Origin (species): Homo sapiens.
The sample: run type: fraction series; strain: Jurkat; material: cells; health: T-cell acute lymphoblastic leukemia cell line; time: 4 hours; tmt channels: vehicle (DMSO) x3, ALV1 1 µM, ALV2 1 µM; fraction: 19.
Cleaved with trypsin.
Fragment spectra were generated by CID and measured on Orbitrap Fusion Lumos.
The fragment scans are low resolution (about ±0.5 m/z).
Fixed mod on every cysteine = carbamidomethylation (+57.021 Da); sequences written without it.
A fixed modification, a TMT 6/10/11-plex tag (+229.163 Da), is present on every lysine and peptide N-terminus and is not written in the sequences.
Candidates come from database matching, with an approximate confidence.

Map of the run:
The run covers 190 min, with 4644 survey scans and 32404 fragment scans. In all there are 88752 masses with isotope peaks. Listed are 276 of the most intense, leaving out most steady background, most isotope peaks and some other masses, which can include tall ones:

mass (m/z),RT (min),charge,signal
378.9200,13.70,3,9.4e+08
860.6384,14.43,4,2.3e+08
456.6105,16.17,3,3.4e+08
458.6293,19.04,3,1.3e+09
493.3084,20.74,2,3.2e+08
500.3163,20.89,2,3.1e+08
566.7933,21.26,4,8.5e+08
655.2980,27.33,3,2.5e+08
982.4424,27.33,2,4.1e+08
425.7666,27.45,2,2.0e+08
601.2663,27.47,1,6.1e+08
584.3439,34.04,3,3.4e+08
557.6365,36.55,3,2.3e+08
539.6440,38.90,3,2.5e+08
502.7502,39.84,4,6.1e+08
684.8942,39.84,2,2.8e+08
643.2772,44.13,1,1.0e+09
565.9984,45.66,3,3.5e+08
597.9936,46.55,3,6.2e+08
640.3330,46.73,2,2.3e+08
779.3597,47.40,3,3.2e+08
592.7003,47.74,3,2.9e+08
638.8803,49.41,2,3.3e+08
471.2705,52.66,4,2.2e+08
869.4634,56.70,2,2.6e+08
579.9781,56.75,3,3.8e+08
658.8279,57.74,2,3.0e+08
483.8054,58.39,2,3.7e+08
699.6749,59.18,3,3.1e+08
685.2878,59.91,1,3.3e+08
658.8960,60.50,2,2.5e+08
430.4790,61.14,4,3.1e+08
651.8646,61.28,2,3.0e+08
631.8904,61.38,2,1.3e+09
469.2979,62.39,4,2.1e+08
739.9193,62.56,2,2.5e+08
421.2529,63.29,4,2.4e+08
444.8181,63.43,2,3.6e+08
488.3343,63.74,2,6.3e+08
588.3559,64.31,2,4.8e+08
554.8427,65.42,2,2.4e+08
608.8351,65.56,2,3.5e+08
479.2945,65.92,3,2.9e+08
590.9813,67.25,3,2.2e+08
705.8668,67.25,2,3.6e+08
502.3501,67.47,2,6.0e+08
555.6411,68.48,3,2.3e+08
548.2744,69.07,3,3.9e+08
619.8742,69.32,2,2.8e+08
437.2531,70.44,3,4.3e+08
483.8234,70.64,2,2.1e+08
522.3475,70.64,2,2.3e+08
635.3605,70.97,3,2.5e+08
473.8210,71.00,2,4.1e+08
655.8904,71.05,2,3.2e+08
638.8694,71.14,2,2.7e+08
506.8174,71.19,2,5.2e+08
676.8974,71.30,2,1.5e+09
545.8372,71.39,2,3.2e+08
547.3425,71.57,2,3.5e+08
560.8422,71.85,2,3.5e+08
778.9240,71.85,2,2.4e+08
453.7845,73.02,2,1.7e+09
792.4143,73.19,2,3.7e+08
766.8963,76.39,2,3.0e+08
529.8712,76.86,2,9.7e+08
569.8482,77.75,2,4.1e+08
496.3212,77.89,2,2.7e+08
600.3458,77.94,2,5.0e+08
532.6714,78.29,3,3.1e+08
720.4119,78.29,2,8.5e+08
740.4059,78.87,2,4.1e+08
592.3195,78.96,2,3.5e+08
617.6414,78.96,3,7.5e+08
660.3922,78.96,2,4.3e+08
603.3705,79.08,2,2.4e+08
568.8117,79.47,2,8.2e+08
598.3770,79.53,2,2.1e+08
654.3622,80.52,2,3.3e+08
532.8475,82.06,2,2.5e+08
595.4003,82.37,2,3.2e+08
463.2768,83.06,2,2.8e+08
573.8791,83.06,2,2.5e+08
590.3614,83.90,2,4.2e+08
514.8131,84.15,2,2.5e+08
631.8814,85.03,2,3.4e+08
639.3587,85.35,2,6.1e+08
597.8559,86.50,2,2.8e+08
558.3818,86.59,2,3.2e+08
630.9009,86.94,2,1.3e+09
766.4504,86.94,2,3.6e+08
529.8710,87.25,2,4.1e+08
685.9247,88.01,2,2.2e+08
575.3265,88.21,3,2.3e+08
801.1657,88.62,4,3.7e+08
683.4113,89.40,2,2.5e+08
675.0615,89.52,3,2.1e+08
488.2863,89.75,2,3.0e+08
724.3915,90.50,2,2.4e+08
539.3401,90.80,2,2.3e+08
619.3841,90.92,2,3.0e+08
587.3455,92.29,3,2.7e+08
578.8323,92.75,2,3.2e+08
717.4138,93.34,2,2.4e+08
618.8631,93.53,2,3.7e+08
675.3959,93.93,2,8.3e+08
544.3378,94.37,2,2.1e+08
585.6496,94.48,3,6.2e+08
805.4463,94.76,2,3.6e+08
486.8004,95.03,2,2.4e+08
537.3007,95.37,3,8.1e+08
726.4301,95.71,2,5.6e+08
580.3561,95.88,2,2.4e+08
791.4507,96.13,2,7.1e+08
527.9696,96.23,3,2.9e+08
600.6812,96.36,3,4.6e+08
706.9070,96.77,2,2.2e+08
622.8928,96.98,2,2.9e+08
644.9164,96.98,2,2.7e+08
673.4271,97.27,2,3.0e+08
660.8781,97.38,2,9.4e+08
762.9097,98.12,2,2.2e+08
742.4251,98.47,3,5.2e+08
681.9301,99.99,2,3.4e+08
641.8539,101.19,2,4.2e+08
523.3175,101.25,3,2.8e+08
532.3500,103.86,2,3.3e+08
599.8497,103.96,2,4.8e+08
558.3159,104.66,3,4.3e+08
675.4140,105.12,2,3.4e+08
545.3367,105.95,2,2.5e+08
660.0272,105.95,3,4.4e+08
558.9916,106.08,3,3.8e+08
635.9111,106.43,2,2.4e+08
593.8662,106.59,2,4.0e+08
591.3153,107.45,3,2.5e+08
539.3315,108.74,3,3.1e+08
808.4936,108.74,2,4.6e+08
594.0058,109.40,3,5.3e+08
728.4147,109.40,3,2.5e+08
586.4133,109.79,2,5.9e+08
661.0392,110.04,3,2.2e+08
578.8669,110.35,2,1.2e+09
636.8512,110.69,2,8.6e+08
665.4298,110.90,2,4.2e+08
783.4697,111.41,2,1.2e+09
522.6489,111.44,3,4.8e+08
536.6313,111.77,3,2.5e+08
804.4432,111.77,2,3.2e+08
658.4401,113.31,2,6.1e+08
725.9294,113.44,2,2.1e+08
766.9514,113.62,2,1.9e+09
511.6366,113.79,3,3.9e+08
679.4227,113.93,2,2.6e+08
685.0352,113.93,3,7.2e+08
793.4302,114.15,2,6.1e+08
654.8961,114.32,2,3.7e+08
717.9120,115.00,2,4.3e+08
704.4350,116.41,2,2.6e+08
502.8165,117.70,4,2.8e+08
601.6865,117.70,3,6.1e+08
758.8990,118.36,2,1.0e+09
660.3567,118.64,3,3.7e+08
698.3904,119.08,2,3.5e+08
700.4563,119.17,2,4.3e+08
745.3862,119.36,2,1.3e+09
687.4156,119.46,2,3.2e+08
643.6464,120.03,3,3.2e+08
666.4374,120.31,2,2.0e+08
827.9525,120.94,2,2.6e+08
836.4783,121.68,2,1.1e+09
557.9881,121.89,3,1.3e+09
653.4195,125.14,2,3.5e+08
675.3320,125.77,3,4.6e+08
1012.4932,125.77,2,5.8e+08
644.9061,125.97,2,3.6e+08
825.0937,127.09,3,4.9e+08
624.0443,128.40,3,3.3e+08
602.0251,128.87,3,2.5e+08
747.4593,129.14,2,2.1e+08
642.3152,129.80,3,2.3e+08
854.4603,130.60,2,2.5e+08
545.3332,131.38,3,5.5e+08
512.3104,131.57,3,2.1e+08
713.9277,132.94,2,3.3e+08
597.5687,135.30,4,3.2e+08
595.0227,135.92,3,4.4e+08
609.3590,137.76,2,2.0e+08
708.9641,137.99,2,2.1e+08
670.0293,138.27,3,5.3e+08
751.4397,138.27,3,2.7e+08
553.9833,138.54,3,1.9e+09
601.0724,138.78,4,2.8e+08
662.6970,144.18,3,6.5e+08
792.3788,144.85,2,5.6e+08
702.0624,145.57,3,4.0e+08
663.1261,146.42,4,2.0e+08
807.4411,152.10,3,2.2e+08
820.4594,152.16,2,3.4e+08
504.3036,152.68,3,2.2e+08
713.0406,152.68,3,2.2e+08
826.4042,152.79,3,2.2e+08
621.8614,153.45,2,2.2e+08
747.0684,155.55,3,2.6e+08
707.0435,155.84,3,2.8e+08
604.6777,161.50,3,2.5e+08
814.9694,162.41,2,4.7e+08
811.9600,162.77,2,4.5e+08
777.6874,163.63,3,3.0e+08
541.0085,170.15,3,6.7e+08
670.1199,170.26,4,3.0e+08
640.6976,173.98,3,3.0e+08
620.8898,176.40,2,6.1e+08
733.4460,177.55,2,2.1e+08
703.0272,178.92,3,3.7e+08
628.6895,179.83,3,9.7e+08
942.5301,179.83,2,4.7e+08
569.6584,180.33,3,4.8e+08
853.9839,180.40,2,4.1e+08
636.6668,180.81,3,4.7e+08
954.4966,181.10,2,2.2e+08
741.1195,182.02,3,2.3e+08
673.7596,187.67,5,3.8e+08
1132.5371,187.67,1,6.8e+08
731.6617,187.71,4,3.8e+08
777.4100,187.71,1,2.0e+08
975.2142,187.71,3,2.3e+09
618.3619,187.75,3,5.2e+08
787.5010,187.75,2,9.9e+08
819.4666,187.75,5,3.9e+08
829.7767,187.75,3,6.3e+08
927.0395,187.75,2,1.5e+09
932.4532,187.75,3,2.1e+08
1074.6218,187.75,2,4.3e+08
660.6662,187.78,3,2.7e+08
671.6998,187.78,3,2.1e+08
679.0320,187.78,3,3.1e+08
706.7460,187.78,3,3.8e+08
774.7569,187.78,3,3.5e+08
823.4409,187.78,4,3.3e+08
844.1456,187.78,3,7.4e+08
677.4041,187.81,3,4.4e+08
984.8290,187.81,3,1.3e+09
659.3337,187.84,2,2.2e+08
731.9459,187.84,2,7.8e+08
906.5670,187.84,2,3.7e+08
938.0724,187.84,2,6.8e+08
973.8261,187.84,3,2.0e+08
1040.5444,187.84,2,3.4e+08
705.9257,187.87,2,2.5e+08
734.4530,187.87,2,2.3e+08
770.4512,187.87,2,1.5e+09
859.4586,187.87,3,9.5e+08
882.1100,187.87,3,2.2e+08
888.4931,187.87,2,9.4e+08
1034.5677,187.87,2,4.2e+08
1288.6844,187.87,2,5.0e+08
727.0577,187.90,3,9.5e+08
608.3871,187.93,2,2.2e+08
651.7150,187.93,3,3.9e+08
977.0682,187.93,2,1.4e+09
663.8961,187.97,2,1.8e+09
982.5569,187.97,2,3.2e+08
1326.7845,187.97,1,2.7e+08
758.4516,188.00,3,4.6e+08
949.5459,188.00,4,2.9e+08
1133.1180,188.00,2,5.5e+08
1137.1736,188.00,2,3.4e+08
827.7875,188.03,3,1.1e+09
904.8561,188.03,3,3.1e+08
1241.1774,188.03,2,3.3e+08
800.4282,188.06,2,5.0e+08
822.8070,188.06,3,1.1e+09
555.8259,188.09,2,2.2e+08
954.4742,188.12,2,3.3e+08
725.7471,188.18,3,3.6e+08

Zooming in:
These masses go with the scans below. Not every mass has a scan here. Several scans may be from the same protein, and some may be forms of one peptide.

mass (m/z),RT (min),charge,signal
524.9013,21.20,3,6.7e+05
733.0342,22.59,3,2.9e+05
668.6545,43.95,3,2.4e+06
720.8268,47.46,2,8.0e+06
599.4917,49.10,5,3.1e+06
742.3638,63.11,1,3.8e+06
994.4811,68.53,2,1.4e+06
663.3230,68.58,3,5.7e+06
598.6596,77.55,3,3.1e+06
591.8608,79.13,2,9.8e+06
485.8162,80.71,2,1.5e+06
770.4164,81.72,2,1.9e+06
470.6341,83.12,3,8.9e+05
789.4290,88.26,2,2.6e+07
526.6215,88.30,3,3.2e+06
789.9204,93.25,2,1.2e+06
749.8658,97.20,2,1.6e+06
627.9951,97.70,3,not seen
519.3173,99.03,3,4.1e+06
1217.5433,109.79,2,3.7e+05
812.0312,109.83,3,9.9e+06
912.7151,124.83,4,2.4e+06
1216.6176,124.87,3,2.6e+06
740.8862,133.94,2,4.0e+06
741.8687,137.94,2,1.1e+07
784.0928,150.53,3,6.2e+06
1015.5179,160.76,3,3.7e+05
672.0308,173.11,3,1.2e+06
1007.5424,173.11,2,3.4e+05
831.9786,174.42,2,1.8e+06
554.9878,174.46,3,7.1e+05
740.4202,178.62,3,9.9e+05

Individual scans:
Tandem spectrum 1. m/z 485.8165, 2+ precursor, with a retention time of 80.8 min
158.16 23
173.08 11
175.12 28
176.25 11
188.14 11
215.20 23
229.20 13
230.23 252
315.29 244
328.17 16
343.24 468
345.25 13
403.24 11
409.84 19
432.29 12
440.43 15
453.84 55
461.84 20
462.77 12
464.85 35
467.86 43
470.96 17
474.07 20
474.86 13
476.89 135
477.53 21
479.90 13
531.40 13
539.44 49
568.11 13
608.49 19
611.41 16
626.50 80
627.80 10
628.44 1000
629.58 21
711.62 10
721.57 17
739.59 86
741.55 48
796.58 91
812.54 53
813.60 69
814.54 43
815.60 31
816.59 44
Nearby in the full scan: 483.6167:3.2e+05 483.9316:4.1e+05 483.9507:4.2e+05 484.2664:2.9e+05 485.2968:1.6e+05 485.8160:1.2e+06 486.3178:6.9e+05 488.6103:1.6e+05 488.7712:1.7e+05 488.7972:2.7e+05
Labelled peaks:
- y1, 175.12
- y6, 628.44
- b1, 343.24
- b3, 539.44
- b4, 626.50
- b5, 739.59
- b6, 796.58
- y1-NH3, 158.16
- y2-NH3, 215.20
- a1, 315.29
- prec-H2O^2, 476.89
- y6 M+1, 629.58
Interpretation: IPVSLGR (prob. 0.99)

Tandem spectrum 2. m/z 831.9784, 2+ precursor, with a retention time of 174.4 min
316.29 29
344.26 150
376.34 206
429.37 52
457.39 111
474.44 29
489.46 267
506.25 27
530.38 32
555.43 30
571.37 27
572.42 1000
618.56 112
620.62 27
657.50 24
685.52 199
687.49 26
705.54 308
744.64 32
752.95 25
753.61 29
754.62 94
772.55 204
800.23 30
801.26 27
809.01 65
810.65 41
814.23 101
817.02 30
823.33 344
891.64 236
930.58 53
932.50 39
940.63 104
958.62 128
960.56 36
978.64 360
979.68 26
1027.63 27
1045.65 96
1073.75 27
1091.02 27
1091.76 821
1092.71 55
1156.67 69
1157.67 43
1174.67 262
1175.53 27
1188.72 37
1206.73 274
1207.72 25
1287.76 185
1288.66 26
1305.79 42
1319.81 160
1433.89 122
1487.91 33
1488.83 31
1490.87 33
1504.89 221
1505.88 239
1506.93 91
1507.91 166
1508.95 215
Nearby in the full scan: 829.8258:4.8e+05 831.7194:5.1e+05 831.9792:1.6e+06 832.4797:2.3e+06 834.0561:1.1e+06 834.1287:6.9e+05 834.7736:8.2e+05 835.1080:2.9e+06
Labelled peaks:
- y1, 376.34
- y2, 489.46
- y3, 618.56
- y4, 705.54
- y5, 891.64
- y6, 978.64
- y7, 1091.76
- y8, 1206.73
- y9, 1319.81
- b1, 344.26
- b2, 457.39
- b3, 572.42
- b4, 685.52
- b5, 772.55
- b6, 958.62
- b7, 1045.65
- b8, 1174.67
- b9, 1287.76
- y4-H2O, 687.49
- y6-H2O, 960.56
- y7-H2O, 1073.75
- y8-H2O, 1188.72
- b3-NH3, 555.43
- b5-H2O, 754.62
- b6-H2O, 940.63
- b7-H2O, 1027.63
- b8-H2O, 1156.67
- a1, 316.29
- a2, 429.37
- a4, 657.50
- a6, 930.58
- prec-H2O^2, 823.33
- y6 M+1, 979.68
- y7 M+1, 1092.71
- b8 M+1, 1175.53
- y8 M+1, 1207.72
- b9 M+1, 1288.66
Interpretation: NLDLSWSELK (prob. 0.99)

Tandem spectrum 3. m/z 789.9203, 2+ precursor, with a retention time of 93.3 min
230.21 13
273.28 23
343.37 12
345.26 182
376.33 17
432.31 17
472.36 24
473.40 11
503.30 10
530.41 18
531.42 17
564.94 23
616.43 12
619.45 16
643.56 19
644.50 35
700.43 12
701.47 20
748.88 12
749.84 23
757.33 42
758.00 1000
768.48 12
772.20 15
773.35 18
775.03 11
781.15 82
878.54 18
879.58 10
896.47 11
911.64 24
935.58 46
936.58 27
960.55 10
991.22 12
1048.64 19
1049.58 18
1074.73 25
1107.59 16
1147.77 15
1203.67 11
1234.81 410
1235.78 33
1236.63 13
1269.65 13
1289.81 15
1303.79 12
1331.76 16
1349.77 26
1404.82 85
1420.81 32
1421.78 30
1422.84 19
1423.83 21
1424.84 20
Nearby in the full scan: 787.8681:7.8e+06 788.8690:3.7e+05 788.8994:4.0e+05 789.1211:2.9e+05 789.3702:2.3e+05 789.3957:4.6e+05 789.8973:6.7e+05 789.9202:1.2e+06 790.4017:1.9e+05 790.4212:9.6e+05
Labelled peaks:
- y8, 935.58
- y11, 1234.81
- b1, 345.26
- b4, 644.50
- b7, 911.64
- b8, 1074.73
- b10, 1289.81
- b11, 1404.82
- y2-NH3, 273.28
- prec-H2O^2, 781.15
- y8 M+1, 936.58
- y11 M+1, 1235.78
Interpretation: N(deam)SVLGPLYSQDR (prob. 0.99)

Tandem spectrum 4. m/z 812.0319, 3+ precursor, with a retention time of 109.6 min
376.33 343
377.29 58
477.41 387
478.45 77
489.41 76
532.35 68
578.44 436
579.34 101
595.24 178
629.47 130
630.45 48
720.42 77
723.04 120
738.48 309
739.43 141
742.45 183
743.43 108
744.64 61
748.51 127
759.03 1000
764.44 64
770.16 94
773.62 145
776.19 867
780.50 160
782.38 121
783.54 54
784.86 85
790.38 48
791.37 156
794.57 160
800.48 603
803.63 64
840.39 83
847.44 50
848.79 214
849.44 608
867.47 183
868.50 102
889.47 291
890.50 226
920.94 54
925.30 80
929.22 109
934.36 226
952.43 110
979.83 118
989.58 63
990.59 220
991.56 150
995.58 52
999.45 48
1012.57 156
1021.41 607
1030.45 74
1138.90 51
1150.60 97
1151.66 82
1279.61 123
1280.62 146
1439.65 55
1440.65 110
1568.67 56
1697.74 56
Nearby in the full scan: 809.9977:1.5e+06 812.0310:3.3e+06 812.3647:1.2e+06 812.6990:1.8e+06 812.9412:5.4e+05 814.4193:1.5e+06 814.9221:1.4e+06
Labelled peaks:
- y1, 376.33
- y2, 477.41
- y3, 578.44
- y4, 738.48
- y5, 867.47
- y6, 995.58
- y9^2, 723.04
- y10^2, 773.62
- b3, 595.24
- b4, 742.45
- b5, 889.47
- b6, 990.59
- b7, 1150.60
- b8, 1279.61
- b9, 1439.65
- b11^2, 848.79
- b12^2, 929.22
- b13^2, 979.83
- y10-H2O^2, 764.44
- y1 M+1, 377.29
- y2 M+1, 478.45
- y3 M+1, 579.34
- y4 M+1, 739.43
- b4 M+1, 743.43
- y5 M+1, 868.50
- b6 M+1, 991.56
- b7 M+1, 1151.66
Interpretation: DSYFFTCECQECTTK (prob. 0.99)

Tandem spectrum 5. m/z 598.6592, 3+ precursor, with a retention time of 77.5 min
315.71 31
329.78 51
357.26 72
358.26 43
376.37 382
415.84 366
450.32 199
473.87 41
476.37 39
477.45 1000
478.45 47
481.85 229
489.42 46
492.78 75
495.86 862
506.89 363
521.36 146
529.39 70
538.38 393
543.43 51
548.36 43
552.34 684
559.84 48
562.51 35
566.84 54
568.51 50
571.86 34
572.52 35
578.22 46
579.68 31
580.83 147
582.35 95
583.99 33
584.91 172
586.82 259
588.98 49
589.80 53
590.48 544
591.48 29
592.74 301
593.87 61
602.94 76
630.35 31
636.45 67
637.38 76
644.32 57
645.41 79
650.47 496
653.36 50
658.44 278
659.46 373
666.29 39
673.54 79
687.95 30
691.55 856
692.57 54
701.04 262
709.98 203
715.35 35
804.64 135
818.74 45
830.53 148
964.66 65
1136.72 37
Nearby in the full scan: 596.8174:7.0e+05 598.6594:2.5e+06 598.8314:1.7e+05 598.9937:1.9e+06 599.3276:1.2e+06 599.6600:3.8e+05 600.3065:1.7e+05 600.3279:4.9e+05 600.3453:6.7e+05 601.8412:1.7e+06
Labelled peaks:
- y1, 376.37
- y2, 477.45
- y3, 590.48
- y4, 691.55
- y5, 804.64
- y6, 964.66
- y8, 1136.72
- y9^2, 637.38
- b3, 521.36
- b4, 658.44
- b4^2, 329.78
- b6, 830.53
- b6^2, 415.84
- b7^2, 495.86
- b8^2, 552.34
- b9^2, 602.94
- b10^2, 659.46
- b11^2, 709.98
- y3-H2O, 572.52
- y4-H2O, 673.54
- b10-H2O^2, 650.47
- b11-H2O^2, 701.04
- prec-H2O^3, 592.74
- y2 M+1, 478.45
- y3 M+1, 591.48
- y4 M+1, 692.57
Interpretation: SGFHGDCLTLTK (prob. 0.99)

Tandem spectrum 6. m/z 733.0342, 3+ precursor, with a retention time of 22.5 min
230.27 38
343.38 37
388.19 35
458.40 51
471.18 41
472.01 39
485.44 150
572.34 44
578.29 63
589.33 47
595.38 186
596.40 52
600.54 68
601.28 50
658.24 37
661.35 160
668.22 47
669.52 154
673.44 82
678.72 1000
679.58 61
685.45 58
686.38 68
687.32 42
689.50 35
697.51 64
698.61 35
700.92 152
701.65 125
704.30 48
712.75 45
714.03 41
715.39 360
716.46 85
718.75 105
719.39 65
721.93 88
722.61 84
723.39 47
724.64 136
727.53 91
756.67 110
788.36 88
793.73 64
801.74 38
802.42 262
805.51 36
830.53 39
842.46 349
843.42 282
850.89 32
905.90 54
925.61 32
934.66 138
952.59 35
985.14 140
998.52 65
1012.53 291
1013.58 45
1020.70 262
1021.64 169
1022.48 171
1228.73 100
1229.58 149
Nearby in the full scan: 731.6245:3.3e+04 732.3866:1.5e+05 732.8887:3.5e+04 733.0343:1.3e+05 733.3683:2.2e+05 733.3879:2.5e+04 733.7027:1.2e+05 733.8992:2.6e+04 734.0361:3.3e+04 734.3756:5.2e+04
Labelled peaks:
- y5, 595.38
- y7, 842.46
- y11, 1228.73
- y17^2, 905.90
- b2, 388.19
- b3, 485.44
- b4, 572.34
- b5, 685.45
- b6, 756.67
- b12^2, 678.72
- b8-NH3, 952.59
- b12-H2O^2, 669.52
- y5 M+1, 596.40
Interpretation: TGPSLAGRPSSDSCPPPER (prob. 0.99)

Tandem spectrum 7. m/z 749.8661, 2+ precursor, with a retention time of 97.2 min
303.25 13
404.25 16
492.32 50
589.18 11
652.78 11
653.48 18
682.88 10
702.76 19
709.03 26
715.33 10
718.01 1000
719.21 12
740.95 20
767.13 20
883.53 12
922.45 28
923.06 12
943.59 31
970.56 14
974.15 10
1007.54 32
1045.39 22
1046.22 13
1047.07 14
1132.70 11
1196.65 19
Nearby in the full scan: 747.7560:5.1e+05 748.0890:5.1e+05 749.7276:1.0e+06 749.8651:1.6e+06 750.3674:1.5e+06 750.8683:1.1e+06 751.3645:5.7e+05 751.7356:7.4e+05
Labelled peaks:
- y3, 303.25
- y9, 1007.54
- b2, 492.32
- b5, 883.53
- b6, 970.56
- b8, 1196.65
Interpretation: FDMLM(ox)SPEGAR (prob. 0.55); FDM(ox)LMSPEGAR (prob. 0.35)

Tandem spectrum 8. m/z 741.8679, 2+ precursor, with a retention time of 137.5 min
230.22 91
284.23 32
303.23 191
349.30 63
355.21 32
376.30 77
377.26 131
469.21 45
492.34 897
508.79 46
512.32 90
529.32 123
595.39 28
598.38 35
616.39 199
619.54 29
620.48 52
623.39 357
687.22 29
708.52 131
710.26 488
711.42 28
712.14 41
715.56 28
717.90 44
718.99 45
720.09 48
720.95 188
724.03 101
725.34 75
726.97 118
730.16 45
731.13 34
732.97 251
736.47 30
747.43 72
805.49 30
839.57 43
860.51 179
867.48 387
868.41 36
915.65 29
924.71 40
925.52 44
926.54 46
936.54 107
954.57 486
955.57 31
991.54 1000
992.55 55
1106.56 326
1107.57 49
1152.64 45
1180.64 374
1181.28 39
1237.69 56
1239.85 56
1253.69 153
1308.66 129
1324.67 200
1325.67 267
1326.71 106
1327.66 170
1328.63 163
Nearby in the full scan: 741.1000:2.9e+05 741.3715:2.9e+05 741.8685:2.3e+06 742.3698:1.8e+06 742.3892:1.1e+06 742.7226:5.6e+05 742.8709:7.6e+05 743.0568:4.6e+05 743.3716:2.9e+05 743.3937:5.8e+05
Labelled peaks:
- y3, 303.23
- y5, 529.32
- y6, 616.39
- y7, 747.43
- y8, 860.51
- y9, 991.54
- y10, 1106.56
- b1, 377.26
- b2, 492.34
- b3, 623.39
- b4, 736.47
- b5, 867.48
- b6, 954.57
- b8, 1180.64
- b9, 1237.69
- b10, 1308.66
- y5-NH3, 512.32
- y6-H2O, 598.38
- b6-H2O, 936.54
- a1, 349.30
- a3, 595.39
- a4, 708.52
- a5, 839.57
- a6, 926.54
- a8, 1152.64
- prec-H2O^2, 732.97
- b5 M+1, 868.41
- b6 M+1, 955.57
- y9 M+1, 992.55
- y10 M+1, 1107.57
Interpretation: FDMLMSPEGAR (prob. 0.99)

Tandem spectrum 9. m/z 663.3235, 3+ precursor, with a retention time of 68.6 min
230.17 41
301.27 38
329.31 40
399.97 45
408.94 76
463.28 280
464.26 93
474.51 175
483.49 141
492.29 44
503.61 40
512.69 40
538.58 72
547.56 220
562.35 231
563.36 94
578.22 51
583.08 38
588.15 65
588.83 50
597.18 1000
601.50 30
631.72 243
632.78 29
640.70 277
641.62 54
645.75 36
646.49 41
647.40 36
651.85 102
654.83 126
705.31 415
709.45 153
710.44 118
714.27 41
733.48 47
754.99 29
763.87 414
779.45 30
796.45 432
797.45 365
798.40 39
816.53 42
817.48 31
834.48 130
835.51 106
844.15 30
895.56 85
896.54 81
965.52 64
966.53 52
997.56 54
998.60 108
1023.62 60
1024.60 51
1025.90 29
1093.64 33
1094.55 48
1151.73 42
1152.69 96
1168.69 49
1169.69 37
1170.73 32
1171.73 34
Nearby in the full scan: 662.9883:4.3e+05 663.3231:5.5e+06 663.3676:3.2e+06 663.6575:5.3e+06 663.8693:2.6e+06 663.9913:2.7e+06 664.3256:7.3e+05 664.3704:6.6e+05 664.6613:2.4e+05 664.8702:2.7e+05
Labelled peaks:
- y3, 463.28
- y4, 562.35
- y5, 709.45
- y6, 796.45
- y7, 895.56
- y8, 1023.62
- b4, 646.49
- b5, 733.48
- b6, 834.48
- b7, 965.52
- b7^2, 483.49
- b8, 1093.64
- b8^2, 547.56
- b9^2, 597.18
- b10^2, 640.70
- b12^2, 763.87
- y6-NH3, 779.45
- b6-H2O, 816.53
- b7-H2O^2, 474.51
- y3 M+1, 464.26
- y4 M+1, 563.36
Interpretation: TSNNSTMQVSFVCQR (prob. 0.99)

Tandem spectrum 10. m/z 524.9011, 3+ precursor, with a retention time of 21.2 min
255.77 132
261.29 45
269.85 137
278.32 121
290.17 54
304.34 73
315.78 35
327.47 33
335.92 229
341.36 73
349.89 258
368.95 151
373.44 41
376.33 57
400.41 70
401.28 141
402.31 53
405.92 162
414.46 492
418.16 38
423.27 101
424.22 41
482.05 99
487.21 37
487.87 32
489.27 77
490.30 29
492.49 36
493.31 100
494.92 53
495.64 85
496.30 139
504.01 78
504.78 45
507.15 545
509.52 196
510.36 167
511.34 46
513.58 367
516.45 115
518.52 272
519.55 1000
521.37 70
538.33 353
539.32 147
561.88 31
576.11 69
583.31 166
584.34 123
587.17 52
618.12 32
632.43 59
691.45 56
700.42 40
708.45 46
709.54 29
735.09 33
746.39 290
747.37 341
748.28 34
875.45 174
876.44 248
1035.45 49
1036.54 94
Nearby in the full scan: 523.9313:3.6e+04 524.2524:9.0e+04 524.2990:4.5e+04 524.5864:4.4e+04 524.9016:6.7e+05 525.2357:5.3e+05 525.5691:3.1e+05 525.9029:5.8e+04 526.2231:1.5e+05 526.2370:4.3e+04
Labelled peaks:
- y3, 423.27
- y4, 583.31
- y5, 746.39
- y6, 875.45
- y7, 1035.45
- y7^2, 518.52
- b2, 401.28
- b3, 538.33
- b3^2, 269.85
- b4^2, 349.89
- b5^2, 414.46
- b6^2, 495.64
- b3-NH3, 521.37
- b2 M+1, 402.31
- b3 M+1, 539.32
Interpretation: GNHCEYCFTR (prob. 0.98)

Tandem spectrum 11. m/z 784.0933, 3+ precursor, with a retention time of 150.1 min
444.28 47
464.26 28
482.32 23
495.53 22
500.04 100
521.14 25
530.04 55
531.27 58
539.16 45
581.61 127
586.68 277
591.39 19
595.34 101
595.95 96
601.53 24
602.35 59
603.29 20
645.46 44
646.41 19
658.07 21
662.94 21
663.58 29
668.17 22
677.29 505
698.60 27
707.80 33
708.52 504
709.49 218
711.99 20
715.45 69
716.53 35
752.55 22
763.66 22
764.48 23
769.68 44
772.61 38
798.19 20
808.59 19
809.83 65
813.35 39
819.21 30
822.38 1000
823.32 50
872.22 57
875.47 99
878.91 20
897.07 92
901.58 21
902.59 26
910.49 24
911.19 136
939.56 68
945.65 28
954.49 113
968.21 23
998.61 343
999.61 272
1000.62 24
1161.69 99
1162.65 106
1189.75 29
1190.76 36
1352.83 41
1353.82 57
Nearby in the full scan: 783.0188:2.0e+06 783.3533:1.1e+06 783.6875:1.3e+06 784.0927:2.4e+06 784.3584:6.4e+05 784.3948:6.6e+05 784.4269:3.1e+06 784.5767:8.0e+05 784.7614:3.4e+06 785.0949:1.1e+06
Labelled peaks:
- y4, 444.28
- y5, 531.27
- y6, 602.35
- y7, 715.45
- y9, 901.58
- y10, 998.61
- y10^2, 500.04
- y11, 1161.69
- y11^2, 581.61
- y16^2, 822.38
- b2, 482.32
- b4, 708.52
- b6, 902.59
- b9, 1189.75
- b10, 1352.83
- b10^2, 677.29
- b14^2, 875.47
- b15^2, 910.49
- b16^2, 954.49
- b3 or b9^2, 595.34
- y6 M+1, 603.29
- b4 M+1, 709.49
- y7 M+1, 716.53
- y10 M+1, 999.61
Interpretation: DHILPPSSIYPSVLASGPDR (prob. 0.99)

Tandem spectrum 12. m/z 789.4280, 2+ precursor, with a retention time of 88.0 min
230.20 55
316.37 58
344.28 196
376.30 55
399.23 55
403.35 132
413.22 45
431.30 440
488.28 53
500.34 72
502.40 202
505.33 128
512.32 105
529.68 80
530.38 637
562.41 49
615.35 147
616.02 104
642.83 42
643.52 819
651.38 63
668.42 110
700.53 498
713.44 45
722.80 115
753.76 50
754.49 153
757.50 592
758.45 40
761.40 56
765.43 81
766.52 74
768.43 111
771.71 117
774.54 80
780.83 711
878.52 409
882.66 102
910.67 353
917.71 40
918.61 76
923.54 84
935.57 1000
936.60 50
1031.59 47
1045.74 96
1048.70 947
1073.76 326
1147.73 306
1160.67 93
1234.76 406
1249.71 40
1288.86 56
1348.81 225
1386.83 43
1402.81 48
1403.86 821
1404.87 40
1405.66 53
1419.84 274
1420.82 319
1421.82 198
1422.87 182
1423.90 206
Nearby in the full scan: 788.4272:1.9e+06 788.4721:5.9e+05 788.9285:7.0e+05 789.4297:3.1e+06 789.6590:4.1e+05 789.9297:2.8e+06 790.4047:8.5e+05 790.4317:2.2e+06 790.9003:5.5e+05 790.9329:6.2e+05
Labelled peaks:
- y4, 505.33
- y5, 668.42
- y7, 878.52
- y8, 935.57
- y9, 1048.70
- y10, 1147.73
- y11, 1234.76
- b1, 344.28
- b2, 431.30
- b3, 530.38
- b4, 643.52
- b5, 700.53
- b7, 910.67
- b8, 1073.76
- b9, 1160.67
- b10, 1288.86
- b11, 1403.86
- y4-NH3, 488.28
- y5-NH3, 651.38
- y8-NH3, 918.61
- y9-NH3, 1031.59
- b2-H2O, 413.22
- b3-H2O, 512.32
- b11-NH3, 1386.83
- a1, 316.37
- a2, 403.35
- a3, 502.40
- a7, 882.66
- a8, 1045.74
- prec-H2O^2, 780.83
- y8 M+1, 936.60
- b11 M+1, 1404.87
Interpretation: NSVLGPLYSQDR (prob. 0.99)

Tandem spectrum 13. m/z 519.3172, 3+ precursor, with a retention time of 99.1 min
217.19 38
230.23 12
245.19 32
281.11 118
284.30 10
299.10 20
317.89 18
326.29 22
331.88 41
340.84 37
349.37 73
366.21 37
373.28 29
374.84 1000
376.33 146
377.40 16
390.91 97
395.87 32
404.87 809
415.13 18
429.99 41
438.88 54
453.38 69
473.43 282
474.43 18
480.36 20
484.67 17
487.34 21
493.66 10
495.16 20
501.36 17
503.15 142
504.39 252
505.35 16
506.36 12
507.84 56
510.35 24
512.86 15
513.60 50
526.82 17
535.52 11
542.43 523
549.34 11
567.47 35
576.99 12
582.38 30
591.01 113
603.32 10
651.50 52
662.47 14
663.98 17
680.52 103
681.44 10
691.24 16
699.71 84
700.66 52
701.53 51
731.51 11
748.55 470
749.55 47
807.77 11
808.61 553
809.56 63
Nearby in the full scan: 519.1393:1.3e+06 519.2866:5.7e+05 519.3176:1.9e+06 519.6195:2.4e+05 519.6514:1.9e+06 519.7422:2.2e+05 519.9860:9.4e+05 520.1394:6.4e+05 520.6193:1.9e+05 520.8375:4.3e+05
Labelled peaks:
- y1, 376.33
- y2, 504.39
- y3, 651.50
- y3^2, 326.29
- y4, 748.55
- y4^2, 374.84
- y5^2, 438.88
- b3, 567.47
- b4, 680.52
- b4^2, 340.84
- b5, 808.61
- b5^2, 404.87
- b6^2, 453.38
- b8^2, 591.01
- y2-NH3, 487.34
- b5-H2O^2, 395.87
- y1 M+1, 377.40
- y2 M+1, 505.35
- b4 M+1, 681.44
- y4 M+1, 749.55
- b5 M+1, 809.56
Interpretation: HLSLQPFQK (prob. 0.99)

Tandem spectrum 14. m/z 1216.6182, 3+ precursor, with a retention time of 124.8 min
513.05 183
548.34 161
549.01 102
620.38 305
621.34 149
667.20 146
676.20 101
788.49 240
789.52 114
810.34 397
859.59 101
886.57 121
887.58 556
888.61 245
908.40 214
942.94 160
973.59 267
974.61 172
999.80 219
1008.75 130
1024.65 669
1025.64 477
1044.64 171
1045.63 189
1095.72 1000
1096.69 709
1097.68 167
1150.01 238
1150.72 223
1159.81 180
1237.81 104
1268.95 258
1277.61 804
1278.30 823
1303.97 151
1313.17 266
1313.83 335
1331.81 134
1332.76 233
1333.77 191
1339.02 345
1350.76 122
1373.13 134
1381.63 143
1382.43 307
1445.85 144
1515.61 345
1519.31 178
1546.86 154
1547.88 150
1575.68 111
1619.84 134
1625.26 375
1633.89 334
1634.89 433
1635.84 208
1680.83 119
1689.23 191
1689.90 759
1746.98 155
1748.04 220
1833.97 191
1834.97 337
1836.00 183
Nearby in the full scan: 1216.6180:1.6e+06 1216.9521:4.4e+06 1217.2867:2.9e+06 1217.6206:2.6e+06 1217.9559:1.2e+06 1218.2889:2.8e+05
Labelled peaks:
- y8, 886.57
- y9, 973.59
- y10, 1044.64
- y13, 1331.81
- y14, 1445.85
- y15, 1546.86
- y16, 1633.89
- y17, 1746.98
- y18, 1833.97
- y26^2, 1277.61
- b4, 620.38
- b6, 788.49
- b7, 887.58
- b8, 1024.65
- b8^2, 513.05
- b9, 1095.72
- b9^2, 548.34
- b12, 1350.76
- b12^2, 676.20
- b15^2, 810.34
- b33^2, 1689.23
- y27-H2O^2, 1303.97
- b12-H2O, 1332.76
- a7, 859.59
- b17^2 or y18-H2O^2, 908.40
- b27^2 or y28^2, 1381.63
- b4 M+1, 621.34
- b6 M+1, 789.52
- b7 M+1, 888.61
- y9 M+1, 974.61
- b8 M+1, 1025.64
- b9 M+1, 1096.69
- b12-H2O M+1, 1333.77
- y15 M+1, 1547.88
Interpretation: SSSEPAVHAPGTPGNPVSLSTNSSLASSGELVEPR (prob. 0.99)

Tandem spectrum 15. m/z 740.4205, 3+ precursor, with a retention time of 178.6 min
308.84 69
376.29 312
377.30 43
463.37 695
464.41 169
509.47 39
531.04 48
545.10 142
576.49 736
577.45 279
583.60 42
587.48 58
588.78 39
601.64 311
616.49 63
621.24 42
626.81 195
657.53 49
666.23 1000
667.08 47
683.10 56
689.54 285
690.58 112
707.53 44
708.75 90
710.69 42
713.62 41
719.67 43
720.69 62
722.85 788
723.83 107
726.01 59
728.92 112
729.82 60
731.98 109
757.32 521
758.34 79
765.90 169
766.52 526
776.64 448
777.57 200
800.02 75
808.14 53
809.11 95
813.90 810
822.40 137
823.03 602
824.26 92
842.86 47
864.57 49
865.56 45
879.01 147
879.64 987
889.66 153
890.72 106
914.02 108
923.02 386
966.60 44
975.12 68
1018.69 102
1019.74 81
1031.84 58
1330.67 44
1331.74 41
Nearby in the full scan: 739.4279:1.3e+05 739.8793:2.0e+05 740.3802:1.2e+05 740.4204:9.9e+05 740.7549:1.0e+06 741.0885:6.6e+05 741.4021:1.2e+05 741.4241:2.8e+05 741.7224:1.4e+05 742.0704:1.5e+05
Labelled peaks:
- y1, 376.29
- y2, 463.37
- y3, 576.49
- y4, 689.54
- y5, 776.64
- y6, 889.66
- y7, 1018.69
- b3, 616.49
- b3^2, 308.84
- b7^2, 509.47
- b8^2, 545.10
- b9^2, 601.64
- b10, 1330.67
- b10^2, 666.23
- b11^2, 722.85
- b12^2, 765.90
- b13^2, 822.40
- b14^2, 879.01
- b11-H2O^2, 713.62
- y1 M+1, 377.30
- y2 M+1, 464.41
- y3 M+1, 577.45
- y4 M+1, 690.58
- y5 M+1, 777.57
- y6 M+1, 890.72
- y7 M+1, 1019.74
- b10 M+1, 1331.74
Interpretation: RDDTWGGAIEISILSK (prob. 0.99)

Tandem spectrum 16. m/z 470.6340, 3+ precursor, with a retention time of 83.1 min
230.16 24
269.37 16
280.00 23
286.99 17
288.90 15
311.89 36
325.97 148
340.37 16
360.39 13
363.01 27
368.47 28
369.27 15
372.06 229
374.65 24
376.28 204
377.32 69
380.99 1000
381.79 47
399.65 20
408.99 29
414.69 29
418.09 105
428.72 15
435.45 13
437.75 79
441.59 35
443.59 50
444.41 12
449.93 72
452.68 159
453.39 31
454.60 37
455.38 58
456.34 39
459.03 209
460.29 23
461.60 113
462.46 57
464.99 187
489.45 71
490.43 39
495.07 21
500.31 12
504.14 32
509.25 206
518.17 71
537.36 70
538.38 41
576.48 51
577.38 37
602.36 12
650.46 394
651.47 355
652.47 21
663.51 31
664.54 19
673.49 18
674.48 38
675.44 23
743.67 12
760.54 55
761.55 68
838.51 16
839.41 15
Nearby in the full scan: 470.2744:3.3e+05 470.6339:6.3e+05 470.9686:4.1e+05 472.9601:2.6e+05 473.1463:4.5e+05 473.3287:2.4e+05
Labelled peaks:
- y1, 376.28
- y2, 489.45
- y3, 576.48
- y4, 663.51
- y5, 760.54
- y5^2, 380.99
- b3, 537.36
- b4, 650.46
- b4^2, 325.97
- b6^2, 418.09
- b7^2, 461.60
- y5-H2O^2, 372.06
- prec-H2O^3, 464.99
- y1 M+1, 377.32
Interpretation: HGLLPSSLK (prob. 0.99)

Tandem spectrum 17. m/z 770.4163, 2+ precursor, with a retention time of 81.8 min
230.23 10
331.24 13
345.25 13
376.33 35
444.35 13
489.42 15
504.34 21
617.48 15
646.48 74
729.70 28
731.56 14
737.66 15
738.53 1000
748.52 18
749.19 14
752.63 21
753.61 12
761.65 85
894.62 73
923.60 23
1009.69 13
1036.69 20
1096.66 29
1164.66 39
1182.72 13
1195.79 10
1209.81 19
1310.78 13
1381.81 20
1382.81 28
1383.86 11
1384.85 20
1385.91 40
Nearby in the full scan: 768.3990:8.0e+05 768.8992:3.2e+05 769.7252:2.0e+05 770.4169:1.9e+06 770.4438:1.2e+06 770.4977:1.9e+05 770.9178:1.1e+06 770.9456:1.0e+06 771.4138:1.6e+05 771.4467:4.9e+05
Labelled peaks:
- y1, 376.33
- y3, 617.48
- b1, 345.25
- b6, 923.60
- b8, 1164.66
- prec-H2O^2, 761.65
Interpretation: DSGTM(ox)WQLK (prob. 0.90)

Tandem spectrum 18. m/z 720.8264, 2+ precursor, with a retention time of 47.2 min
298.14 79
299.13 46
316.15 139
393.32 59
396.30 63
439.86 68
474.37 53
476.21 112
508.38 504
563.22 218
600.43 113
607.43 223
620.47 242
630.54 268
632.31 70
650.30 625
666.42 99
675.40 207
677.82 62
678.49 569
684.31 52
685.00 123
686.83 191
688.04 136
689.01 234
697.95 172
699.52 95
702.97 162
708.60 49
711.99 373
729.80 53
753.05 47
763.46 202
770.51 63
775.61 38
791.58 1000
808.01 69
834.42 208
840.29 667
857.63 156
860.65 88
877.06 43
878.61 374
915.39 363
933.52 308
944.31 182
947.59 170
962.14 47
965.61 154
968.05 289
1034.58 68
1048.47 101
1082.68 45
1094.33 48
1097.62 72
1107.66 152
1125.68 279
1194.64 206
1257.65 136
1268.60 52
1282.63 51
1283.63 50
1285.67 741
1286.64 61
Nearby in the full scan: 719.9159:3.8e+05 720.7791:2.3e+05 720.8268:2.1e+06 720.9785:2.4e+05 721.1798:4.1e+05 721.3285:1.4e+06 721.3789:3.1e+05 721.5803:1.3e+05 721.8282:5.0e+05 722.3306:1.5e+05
Labelled peaks:
- y2, 316.15
- y3, 476.21
- y4, 563.22
- y5, 650.30
- y6, 763.46
- y7, 834.42
- y8, 933.52
- y9, 1048.47
- b1, 393.32
- b2, 508.38
- b3, 607.43
- b4, 678.49
- b5, 791.58
- b6, 878.61
- b7, 965.61
- b8, 1125.68
- b9, 1285.67
- y2-H2O, 298.14
- y5-H2O, 632.31
- b6-H2O, 860.65
- b7-H2O, 947.59
- b8-H2O, 1107.66
- a8, 1097.62
- a9, 1257.65
- prec-H2O^2, 711.99
- b9 M+1, 1286.64
Interpretation: YDVAISSCCH (prob. 0.99)

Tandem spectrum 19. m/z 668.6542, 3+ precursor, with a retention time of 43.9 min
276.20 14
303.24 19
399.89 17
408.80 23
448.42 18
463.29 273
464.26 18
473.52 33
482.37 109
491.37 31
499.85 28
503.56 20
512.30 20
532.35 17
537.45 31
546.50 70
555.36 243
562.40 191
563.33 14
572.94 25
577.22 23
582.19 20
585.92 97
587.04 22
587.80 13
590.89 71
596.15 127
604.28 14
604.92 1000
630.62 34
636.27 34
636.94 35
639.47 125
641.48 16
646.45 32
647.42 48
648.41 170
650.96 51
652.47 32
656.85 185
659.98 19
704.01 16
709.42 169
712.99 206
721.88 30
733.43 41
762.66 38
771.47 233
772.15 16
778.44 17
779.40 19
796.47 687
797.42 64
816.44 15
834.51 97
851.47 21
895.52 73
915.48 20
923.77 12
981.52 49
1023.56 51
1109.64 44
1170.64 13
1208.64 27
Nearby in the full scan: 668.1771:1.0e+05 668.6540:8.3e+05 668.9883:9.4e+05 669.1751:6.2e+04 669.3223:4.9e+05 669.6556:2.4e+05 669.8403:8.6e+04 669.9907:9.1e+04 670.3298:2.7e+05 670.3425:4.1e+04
Against scan 9, the neutral mass is about 15.99 Da heavier. Recurring here: that scan's b5, b6, y3, y4, y5, y6, y7 and y8. Moved by the same mass, divided by the ion's charge: scan 9's b7 to 981.52, b7^2 to 491.37, b8 to 1109.64, b8^2 to 555.36, b9^2 to 604.92.
Labelled peaks:
- y3, 463.29
- y4, 562.40
- y5, 709.42
- y6, 796.47
- y7, 895.52
- y8, 1023.56
- y9, 1170.64
- y9^2, 585.92
- y10^2, 636.27
- b3, 532.35
- b4, 646.45
- b5, 733.43
- b6, 834.51
- b7, 981.52
- b7^2, 491.37
- b8, 1109.64
- b8^2, 555.36
- b9, 1208.64
- b9^2, 604.92
- b10^2, 648.41
- b11^2, 721.88
- b12^2, 771.47
- b13^2, 851.47
- b14^2, 915.48
- b7-H2O^2, 482.37
- b8-H2O^2, 546.50
- b9-H2O^2, 596.15
- b10-H2O^2, 639.47
- b11-H2O^2, 712.99
- y3 M+1, 464.26
- y4 M+1, 563.33
- y6 M+1, 797.42
Interpretation: TSNNSTM(ox)QVSFVCQR (prob. 0.99)

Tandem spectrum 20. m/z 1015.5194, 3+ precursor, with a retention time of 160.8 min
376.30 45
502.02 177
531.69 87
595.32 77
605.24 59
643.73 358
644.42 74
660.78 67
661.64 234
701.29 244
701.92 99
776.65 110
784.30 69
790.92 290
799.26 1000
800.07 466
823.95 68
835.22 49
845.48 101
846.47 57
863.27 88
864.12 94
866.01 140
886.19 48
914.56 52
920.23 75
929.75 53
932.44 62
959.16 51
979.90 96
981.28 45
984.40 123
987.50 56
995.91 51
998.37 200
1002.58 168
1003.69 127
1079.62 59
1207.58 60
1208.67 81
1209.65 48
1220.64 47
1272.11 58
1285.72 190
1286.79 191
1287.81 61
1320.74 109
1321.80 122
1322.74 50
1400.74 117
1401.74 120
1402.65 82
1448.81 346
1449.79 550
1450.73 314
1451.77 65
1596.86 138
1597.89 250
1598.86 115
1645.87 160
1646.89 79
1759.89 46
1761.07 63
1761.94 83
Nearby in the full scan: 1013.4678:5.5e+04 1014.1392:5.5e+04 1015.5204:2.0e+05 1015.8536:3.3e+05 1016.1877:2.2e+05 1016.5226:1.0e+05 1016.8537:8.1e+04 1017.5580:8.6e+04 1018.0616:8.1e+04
Labelled peaks:
- y1, 376.30
- y5, 776.65
- y7, 1002.58
- y7^2, 502.02
- y9, 1285.72
- y9^2, 643.73
- y10, 1400.74
- y12, 1596.86
- y12^2, 799.26
- y13^2, 863.27
- b6, 845.48
- b7, 932.44
- b8, 1079.62
- b9, 1207.58
- b10, 1320.74
- b11, 1448.81
- b14, 1759.89
- b7-H2O, 914.56
- b6 M+1, 846.47
- y7 M+1, 1003.69
- y9 M+1, 1286.79
- y10 M+1, 1401.74
Interpretation: TGEEAQSFQLQPVDPWPEGQSQK (prob. 0.99)

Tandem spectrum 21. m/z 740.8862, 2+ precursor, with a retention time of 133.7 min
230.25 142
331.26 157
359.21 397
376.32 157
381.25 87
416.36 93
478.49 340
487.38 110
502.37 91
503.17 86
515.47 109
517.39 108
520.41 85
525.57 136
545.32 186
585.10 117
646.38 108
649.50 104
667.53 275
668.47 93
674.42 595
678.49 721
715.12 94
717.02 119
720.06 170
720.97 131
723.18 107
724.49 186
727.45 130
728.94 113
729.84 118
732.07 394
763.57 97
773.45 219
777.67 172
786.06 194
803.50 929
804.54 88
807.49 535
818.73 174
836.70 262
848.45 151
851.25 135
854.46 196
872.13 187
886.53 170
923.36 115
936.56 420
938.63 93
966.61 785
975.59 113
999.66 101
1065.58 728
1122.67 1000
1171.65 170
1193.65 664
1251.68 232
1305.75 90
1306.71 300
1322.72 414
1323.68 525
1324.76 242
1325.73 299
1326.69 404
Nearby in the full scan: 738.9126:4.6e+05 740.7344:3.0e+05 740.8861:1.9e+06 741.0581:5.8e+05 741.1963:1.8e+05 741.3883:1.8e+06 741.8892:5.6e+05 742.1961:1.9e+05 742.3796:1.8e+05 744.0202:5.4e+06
Labelled peaks:
- y3, 416.36
- y4, 515.47
- y5, 678.49
- y6, 807.49
- y7, 936.56
- y8, 1122.67
- b1, 359.21
- b2, 545.32
- b3, 674.42
- b4, 803.50
- b5, 966.61
- b6, 1065.58
- b7, 1193.65
- b8, 1306.71
- a1, 331.26
- a2, 517.39
- a3, 646.38
- prec-H2O^2, 732.07
- b4 M+1, 804.54
Interpretation: EWEEYVQIR (prob. 0.99)

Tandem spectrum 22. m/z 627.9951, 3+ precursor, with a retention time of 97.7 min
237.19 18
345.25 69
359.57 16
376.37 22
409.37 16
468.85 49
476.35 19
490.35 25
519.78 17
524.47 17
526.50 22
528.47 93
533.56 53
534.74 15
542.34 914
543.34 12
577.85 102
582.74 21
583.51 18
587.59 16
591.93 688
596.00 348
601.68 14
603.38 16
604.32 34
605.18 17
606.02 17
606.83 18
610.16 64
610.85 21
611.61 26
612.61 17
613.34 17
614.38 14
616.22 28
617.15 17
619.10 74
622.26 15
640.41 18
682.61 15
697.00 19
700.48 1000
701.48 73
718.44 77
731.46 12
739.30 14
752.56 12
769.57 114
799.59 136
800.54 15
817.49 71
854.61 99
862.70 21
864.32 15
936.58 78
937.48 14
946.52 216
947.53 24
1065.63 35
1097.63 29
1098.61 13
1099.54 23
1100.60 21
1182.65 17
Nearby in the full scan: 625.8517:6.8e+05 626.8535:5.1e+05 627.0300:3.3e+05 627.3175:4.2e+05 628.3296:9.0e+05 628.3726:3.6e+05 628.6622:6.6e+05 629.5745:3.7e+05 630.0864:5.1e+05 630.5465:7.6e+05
Labelled peaks:
- y4, 490.35
- y6, 700.48
- y7, 799.59
- y8, 936.58
- y8^2, 468.85
- y9, 1065.63
- y13^2, 769.57
- b1, 345.25
- b3, 604.32
- b4, 718.44
- b5, 817.49
- b6, 946.52
- b7^2, 542.34
- b8, 1182.65
- b8^2, 591.93
- b13^2, 854.61
- b3 M+1, 605.18
- y7 M+1, 800.54
- y8 M+1, 937.48
- b6 M+1, 947.53
Interpretation: N(deam)MQNVEHVPLSLDR (prob. 0.98)

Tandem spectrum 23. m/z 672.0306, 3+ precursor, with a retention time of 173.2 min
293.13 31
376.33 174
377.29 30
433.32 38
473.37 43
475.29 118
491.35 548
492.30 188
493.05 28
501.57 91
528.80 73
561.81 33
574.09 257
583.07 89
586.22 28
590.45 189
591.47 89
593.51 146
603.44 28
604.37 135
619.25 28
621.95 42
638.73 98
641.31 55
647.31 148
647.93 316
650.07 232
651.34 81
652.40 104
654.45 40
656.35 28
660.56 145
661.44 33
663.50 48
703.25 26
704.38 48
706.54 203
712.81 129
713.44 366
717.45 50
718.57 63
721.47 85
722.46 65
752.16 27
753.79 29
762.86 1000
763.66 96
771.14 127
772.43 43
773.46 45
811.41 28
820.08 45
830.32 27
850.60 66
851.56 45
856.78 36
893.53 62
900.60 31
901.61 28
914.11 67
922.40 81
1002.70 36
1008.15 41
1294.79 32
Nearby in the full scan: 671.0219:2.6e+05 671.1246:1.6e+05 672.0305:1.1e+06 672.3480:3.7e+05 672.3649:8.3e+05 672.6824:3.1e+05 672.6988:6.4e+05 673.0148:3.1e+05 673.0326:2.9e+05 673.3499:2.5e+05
Labelled peaks:
- y1, 376.33
- y2, 491.35
- y3, 590.45
- y4, 721.47
- y5, 850.60
- y8^2, 621.95
- b4, 641.31
- b5, 772.43
- b6, 900.60
- b7^2, 501.57
- b8^2, 583.07
- b9^2, 647.31
- b10^2, 712.81
- b11^2, 762.86
- b12^2, 820.08
- y2-H2O, 473.37
- b8-H2O^2, 574.09
- y1 M+1, 377.29
- y2 M+1, 492.30
- y3 M+1, 591.47
- y5 M+1, 851.56
Interpretation: VQLAMQTYEMVDK (prob. 0.99)

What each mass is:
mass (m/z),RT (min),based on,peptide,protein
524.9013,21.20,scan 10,GNHCEYCFTR,SMYD2
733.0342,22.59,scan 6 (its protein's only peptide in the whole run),TGPSLAGRPSSDSCPPPER,RASSF7 (rests on one peptide)
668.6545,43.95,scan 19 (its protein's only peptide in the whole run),TSNNSTM(ox)QVSFVCQR,BECN1 (rests on one peptide)
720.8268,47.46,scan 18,YDVAISSCCH,SMC4
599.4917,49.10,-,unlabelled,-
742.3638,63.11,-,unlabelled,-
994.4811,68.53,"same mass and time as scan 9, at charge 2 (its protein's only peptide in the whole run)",TSNNSTMQVSFVCQR,BECN1 (rests on one peptide)
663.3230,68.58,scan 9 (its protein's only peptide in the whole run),TSNNSTMQVSFVCQR,BECN1 (rests on one peptide)
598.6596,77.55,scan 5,SGFHGDCLTLTK,PSMB1
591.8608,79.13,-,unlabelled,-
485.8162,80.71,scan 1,IPVSLGR,AHDC1
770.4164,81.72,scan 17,DSGTM(ox)WQLK,UTP6
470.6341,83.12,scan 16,HGLLPSSLK,SLC15A4
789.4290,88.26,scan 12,NSVLGPLYSQDR,SETD3
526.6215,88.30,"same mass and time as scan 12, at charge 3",NSVLGPLYSQDR,SETD3
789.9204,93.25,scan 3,N(deam)SVLGPLYSQDR,SETD3
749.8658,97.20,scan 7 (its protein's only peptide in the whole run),FDMLM(ox)SPEGAR (site uncertain),LRRC20 (rests on one peptide)
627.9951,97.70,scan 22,N(deam)MQNVEHVPLSLDR,PSMB1
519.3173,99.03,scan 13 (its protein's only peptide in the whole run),HLSLQPFQK,RREB1 (rests on one peptide)
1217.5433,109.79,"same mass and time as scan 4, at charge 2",DSYFFTCECQECTTK,SMYD2
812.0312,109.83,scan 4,DSYFFTCECQECTTK,SMYD2
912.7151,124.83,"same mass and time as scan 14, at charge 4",SSSEPAVHAPGTPGNPVSLSTNSSLASSGELVEPR,MICALL1
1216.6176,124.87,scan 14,SSSEPAVHAPGTPGNPVSLSTNSSLASSGELVEPR,MICALL1
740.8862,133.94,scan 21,EWEEYVQIR,SETD3
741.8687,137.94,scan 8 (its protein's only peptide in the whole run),FDMLMSPEGAR,LRRC20 (rests on one peptide)
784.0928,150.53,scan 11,DHILPPSSIYPSVLASGPDR,DGKA
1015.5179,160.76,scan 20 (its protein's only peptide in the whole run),TGEEAQSFQLQPVDPWPEGQSQK,ZSCAN20 (rests on one peptide)
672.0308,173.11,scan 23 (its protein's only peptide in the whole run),VQLAMQTYEMVDK,ING4 (or a close relative) (rests on one peptide)
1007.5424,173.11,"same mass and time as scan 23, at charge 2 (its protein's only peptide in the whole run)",VQLAMQTYEMVDK,ING4 (or a close relative) (rests on one peptide)
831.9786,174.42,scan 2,NLDLSWSELK,NUP160
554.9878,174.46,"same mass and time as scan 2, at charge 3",NLDLSWSELK,NUP160
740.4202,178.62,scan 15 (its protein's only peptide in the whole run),RDDTWGGAIEISILSK,YOD1 (rests on one peptide)

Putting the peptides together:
- Scans 3, 12 and 21: 2 peptides of Actin-histidine N-methyltransferase (SETD3, Q86TU7). These scans cover residues 46-54 and 136-147 of its 594 residues.
- Scans 4 and 10: 2 peptides of N-lysine methyltransferase SMYD2 (SMYD2, Q9NRG4). These scans cover residues 49-58 and 256-270 of its 433 residues.
- Scans 5 and 22: 2 peptides of Proteasome subunit beta type-1 (PSMB1, P20618). These scans cover residues 83-94 and 185-198 of its 241 residues.